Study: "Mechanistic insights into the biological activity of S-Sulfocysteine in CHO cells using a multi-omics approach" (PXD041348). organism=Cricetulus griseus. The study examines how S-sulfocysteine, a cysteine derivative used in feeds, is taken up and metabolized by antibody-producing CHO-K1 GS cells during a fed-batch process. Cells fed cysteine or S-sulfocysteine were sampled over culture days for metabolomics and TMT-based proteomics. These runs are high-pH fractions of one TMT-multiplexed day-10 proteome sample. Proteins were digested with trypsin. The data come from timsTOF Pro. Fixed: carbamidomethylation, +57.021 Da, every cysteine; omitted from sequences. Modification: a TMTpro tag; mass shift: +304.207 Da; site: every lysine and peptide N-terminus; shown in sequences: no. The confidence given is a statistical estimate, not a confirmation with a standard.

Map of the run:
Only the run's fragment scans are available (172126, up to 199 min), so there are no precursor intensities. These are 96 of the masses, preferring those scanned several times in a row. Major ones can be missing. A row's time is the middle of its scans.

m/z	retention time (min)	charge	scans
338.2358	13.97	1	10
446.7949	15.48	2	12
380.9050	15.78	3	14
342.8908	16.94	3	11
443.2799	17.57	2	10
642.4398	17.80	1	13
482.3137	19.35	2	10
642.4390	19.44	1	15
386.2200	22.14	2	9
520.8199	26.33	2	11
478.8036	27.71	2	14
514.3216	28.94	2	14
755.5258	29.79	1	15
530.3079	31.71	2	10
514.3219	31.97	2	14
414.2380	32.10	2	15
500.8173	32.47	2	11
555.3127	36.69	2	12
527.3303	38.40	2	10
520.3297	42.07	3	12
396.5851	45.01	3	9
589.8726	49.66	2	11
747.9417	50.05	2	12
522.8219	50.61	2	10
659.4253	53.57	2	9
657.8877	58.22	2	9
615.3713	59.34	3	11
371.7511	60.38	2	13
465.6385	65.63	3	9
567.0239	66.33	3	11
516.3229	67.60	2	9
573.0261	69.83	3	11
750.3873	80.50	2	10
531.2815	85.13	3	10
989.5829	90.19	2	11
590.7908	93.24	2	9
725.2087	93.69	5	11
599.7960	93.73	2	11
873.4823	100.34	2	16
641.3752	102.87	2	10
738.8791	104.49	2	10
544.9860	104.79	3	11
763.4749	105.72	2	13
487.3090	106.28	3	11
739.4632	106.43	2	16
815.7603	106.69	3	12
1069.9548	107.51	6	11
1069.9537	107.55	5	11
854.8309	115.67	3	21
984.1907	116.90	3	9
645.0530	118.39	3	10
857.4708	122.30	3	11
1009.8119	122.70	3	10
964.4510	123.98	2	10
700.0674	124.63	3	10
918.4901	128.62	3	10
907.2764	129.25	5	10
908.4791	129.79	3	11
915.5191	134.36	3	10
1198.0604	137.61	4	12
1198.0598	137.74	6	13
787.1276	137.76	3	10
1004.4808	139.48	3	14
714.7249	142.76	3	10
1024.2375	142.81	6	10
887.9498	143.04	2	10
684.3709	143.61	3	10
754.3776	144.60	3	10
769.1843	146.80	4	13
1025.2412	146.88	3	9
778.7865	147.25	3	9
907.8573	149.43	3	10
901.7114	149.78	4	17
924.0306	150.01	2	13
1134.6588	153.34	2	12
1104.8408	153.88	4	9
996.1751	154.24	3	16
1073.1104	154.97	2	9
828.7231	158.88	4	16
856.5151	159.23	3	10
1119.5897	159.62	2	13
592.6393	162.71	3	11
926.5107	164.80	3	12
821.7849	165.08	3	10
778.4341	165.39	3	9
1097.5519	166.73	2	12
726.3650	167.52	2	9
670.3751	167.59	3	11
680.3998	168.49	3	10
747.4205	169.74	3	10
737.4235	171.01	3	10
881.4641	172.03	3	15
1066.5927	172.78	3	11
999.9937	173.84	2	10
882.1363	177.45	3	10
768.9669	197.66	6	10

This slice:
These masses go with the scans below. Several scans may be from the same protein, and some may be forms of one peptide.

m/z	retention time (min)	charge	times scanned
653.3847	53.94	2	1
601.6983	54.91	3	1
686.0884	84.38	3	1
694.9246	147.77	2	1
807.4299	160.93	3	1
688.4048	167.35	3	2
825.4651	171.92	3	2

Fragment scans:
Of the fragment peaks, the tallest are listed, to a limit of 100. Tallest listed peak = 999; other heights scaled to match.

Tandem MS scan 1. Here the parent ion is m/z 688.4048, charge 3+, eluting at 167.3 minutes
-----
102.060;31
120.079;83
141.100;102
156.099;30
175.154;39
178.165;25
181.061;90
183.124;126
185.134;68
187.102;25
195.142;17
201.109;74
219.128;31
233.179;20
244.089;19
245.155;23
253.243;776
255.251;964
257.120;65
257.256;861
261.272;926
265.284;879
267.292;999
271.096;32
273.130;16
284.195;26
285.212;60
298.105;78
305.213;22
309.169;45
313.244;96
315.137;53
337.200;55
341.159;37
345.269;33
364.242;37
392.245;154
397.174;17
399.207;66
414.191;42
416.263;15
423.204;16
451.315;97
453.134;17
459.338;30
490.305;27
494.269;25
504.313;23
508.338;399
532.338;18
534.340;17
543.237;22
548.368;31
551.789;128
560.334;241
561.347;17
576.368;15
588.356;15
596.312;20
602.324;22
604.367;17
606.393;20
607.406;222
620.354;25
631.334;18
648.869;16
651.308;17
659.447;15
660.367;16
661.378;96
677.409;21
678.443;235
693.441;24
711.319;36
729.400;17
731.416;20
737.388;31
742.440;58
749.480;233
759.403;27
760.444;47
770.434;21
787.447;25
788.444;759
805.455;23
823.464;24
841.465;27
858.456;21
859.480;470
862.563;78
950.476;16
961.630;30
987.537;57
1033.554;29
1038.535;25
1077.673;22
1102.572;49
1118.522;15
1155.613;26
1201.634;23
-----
Hits:
  SPAEVAQDVLAAVGK, probability 99%
From: Dehydrogenase/reductase SDR family member 7B (Dhrs7b, A0A8C2QP69)
Peak identities:
788.444: b5
859.480: b6
508.338: y2
560.334: b3
678.443: y4
749.480: y5
607.406: y3
392.245: b1
451.315: y1
862.563: y6
987.537: b7
1102.572: b8
760.444: a5
961.630: y7
841.465: b6-H2O
284.195: VLA internal
1201.634: b9
305.213: cleaved tag
770.434: b5-H2O
532.338: a3

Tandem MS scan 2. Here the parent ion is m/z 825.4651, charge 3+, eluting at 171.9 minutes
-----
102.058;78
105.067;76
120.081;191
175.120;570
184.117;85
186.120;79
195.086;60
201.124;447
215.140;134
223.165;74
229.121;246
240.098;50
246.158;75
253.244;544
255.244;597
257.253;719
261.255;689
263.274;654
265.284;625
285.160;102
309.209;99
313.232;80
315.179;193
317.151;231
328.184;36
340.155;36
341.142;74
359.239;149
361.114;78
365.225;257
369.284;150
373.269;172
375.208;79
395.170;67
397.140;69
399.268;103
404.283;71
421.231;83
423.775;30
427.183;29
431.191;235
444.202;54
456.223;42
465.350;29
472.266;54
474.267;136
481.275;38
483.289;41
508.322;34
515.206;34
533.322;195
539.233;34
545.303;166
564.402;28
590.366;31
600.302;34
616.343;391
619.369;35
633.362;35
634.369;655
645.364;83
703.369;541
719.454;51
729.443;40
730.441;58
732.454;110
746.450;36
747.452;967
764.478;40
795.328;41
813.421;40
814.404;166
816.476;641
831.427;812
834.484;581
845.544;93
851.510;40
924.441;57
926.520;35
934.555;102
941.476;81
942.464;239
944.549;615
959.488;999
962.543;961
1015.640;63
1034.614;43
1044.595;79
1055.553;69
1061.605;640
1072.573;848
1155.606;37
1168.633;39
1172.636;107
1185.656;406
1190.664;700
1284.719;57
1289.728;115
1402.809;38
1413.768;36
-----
Hits:
  VETLSQVEVILQQSAADIAR, probability 99%
From: Laminin subunit beta-1 (H671_5g13632, A0A061I094)
Peak identities:
959.488: y9
747.452: b4
962.543: b6
1072.573: y10
831.427: y8
1190.664: b8
634.369: b3
816.476: b5-H2O
1061.605: b7
944.549: b6-H2O
834.484: b5
175.120: y1
703.369: y7
201.124: LS internal
1185.656: y11
616.343: y6
229.121: y4-NH3(2+)
942.464: y9-NH3
533.322: b2
814.404: y8-NH3
545.303: y5
359.239: y3
474.267: y4
1289.728: b9
1172.636: b8-H2O
934.555: a6
941.476: y9-H2O
1044.595: b7-NH3
246.158: y2
404.283: b1
1055.553: y10-NH3
1284.719: y12
483.289: ILQQ internal
729.443: b4-H2O
813.421: y8-H2O
1168.633: y11-NH3
1402.809: b10
328.184: VEV internal
1413.768: y13
Looks chimeric with: LGGSLIVAFEGSPV (2+, m/z 825.47): y2 215.140, b4 619.369, b5 732.454, b6 845.544, b8 1015.640

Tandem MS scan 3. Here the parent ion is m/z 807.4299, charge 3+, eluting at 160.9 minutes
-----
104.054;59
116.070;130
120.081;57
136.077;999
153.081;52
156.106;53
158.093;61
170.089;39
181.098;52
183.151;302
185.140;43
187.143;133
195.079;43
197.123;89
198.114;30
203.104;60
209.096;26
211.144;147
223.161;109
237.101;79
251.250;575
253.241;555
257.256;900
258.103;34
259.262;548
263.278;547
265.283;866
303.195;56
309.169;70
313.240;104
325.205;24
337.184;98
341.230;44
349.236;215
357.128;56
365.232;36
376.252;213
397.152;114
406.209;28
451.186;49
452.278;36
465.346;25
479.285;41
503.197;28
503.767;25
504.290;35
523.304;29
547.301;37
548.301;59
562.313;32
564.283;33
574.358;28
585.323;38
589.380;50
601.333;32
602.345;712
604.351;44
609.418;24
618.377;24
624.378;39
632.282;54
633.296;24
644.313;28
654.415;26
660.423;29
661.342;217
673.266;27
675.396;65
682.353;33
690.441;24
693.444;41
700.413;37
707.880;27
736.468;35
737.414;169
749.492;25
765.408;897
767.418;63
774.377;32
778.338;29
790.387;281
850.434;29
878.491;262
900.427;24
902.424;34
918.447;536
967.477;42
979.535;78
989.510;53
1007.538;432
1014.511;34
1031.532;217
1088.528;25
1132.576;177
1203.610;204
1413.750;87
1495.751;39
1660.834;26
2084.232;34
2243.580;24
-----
Hits:
  APEYLEPLATLQENMQIR, probability 99%
From: Breast cancer metastasis-suppressor 1-like (Brms1l, A0A8C2MXL6)
Peak identities:
136.077: immonium Y
765.408: b4
602.345: b3
918.447: y7
1007.538: b6
790.387: y6
878.491: b5
1031.532: y8
661.342: y5
376.252: b1
1203.610: y10
1132.576: y9
737.414: a4
211.144: PL internal
1413.750: y12
979.535: a6
158.093: y1-NH3
104.054: immonium M
547.301: y4
1014.511: y8-NH3
682.353: y17(3+)
574.358: a3
644.313: y5-NH3
900.427: y7-H2O

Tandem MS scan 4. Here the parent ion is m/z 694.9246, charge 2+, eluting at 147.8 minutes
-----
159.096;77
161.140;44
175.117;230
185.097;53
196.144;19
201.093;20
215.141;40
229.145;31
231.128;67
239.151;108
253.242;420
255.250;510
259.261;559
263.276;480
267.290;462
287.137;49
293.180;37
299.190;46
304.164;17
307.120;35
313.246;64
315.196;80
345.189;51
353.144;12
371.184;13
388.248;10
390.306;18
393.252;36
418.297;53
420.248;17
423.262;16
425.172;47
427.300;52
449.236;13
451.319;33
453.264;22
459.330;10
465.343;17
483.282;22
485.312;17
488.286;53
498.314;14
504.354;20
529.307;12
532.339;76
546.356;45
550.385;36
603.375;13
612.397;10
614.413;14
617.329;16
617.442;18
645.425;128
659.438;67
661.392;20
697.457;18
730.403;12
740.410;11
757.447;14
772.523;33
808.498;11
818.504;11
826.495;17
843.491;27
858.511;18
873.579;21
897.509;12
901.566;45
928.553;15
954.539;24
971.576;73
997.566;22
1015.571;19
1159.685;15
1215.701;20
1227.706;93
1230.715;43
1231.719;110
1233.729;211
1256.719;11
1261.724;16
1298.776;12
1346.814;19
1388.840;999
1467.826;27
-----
Hits:
  LQLLEALER, probability 90%
From: Laminin subunit beta-1 (H671_5g13632, A0A061I094)
Peak identities:
1388.840: prec
175.117: y1
659.438: b3
418.297: b1
488.286: y4
287.137: y2-NH3
901.566: b5
546.356: b2
772.523: b4
843.491: y7
390.306: a1
304.164: y2
617.329: y5
730.403: y6

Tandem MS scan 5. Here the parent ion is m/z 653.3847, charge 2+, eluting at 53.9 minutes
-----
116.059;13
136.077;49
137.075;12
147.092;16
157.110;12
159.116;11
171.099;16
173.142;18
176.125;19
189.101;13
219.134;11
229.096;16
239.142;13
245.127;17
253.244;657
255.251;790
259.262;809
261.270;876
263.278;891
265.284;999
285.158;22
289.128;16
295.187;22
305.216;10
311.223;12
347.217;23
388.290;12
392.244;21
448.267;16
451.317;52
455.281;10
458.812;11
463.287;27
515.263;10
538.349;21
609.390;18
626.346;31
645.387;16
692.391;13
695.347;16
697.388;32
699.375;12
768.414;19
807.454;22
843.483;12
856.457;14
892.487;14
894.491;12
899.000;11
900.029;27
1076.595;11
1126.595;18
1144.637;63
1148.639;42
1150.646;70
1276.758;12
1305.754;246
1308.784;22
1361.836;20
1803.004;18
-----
Hits:
  SAYAASK, probability 90%
From: Dehydrogenase/reductase SDR family member 7B (Dhrs7b, A0A8C2QP69)
Peak identities:
1305.754: prec
451.317: y1
136.077: immonium Y
697.388: b4
626.346: b3
463.287: b2
392.244: b1
538.349: y2
768.414: b5
609.390: y3
843.483: y5

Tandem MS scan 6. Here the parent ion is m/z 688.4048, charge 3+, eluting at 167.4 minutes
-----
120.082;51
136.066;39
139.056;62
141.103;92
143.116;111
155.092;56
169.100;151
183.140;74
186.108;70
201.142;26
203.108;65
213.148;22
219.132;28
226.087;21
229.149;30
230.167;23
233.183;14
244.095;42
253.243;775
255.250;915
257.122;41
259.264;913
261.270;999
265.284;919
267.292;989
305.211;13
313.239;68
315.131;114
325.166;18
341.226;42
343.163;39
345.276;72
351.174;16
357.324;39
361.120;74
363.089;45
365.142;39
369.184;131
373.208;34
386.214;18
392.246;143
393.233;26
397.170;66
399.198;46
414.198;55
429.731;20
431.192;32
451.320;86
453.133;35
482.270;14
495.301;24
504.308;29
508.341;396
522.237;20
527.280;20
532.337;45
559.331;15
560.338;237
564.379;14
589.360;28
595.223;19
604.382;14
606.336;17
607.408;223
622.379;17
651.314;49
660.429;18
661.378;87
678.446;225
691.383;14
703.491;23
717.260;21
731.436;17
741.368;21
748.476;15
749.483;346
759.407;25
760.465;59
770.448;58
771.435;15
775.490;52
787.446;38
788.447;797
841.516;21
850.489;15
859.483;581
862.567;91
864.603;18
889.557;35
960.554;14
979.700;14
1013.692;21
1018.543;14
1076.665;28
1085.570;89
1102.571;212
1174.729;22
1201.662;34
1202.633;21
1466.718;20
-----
Same precursor as scan 1 and at about the same time. Shared peaks include scan 1's b6, b8, y1, y2, y3, y4, y5 and y6.
Hits:
  SPAEVAQDVLAAVGK, probability 99%
From: Dehydrogenase/reductase SDR family member 7B (Dhrs7b, A0A8C2QP69)
Peak identities:
788.447: b5
859.483: b6
508.341: y2
749.483: y5
560.338: b3
678.446: y4
607.408: y3
1102.571: b8
392.246: b1
315.131: AQD internal
862.567: y6
451.320: y1
414.198: VAQD internal
532.337: a3
343.163: QDV internal
1076.665: y8

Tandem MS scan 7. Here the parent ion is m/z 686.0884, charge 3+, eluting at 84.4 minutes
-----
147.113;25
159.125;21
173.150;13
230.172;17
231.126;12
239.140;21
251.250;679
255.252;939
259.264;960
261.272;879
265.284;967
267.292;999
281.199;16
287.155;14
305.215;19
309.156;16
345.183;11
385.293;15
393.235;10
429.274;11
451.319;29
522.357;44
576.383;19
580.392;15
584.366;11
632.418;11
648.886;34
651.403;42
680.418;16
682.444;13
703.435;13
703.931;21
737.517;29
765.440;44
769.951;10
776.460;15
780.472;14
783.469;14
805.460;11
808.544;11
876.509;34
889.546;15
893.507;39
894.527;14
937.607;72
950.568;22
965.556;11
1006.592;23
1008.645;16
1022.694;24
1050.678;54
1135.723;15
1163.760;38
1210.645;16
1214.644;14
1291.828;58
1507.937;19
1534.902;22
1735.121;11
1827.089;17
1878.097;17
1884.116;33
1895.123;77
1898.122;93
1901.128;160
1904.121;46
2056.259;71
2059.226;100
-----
Hits:
  KAELLQNEAK, probability 90%
From: Laminin subunit beta-1 (H671_5g13632, A0A061I094)
Peak identities:
937.607: b3
2056.259: prec
1291.828: b6
1050.678: b4
765.440: y4
522.357: y2
651.403: y3
893.507: y5
1163.760: b5
451.319: y1
737.517: b1
1006.592: y6
1534.902: b8
703.931: b7(2+) iso1
305.215: cleaved tag
680.418: prec-NH3(3+)
703.435: b7(2+)
808.544: b2

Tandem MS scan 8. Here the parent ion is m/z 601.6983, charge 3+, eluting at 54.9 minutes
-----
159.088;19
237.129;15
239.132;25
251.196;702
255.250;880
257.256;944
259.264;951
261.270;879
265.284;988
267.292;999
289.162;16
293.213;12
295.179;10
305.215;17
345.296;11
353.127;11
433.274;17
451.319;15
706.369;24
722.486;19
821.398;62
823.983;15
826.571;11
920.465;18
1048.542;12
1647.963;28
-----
Hits:
  QSADDVKK, probability 90%
From: Laminin subunit beta-1 (H671_5g13632, A0A061I094)
Peak identities:
821.398: b5
706.369: b4
920.465: b6
305.215: cleaved tag
433.274: b1
451.319: y1

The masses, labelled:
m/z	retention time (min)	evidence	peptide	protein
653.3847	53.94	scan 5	SAYAASK	Dhrs7b
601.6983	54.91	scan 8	QSADDVKK	Laminin subunit beta-1 (A0A061I094)
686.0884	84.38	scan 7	KAELLQNEAK	Laminin subunit beta-1 (A0A061I094)
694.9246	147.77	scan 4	LQLLEALER	Laminin subunit beta-1 (A0A061I094)
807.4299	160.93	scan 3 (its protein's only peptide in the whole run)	APEYLEPLATLQENMQIR	Brms1l (rests on one peptide)
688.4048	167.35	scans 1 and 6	SPAEVAQDVLAAVGK	Dhrs7b
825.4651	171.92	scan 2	VETLSQVEVILQQSAADIAR	Laminin subunit beta-1 (A0A061I094)

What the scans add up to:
- Scans 1, 5 and 6: 2 peptides of Dehydrogenase/reductase SDR family member 7B (Dhrs7b, A0A8C2QP69). These scans cover residues 205-211 and 268-282 of its 325 residues.
- Scans 2, 4, 7 and 8: 4 peptides of Laminin subunit beta-1 (H671_5g13632, A0A061I094). These scans cover residues 1625-1644, 1755-1762, 1792-1801 and 1811-1819 of its 1860 residues.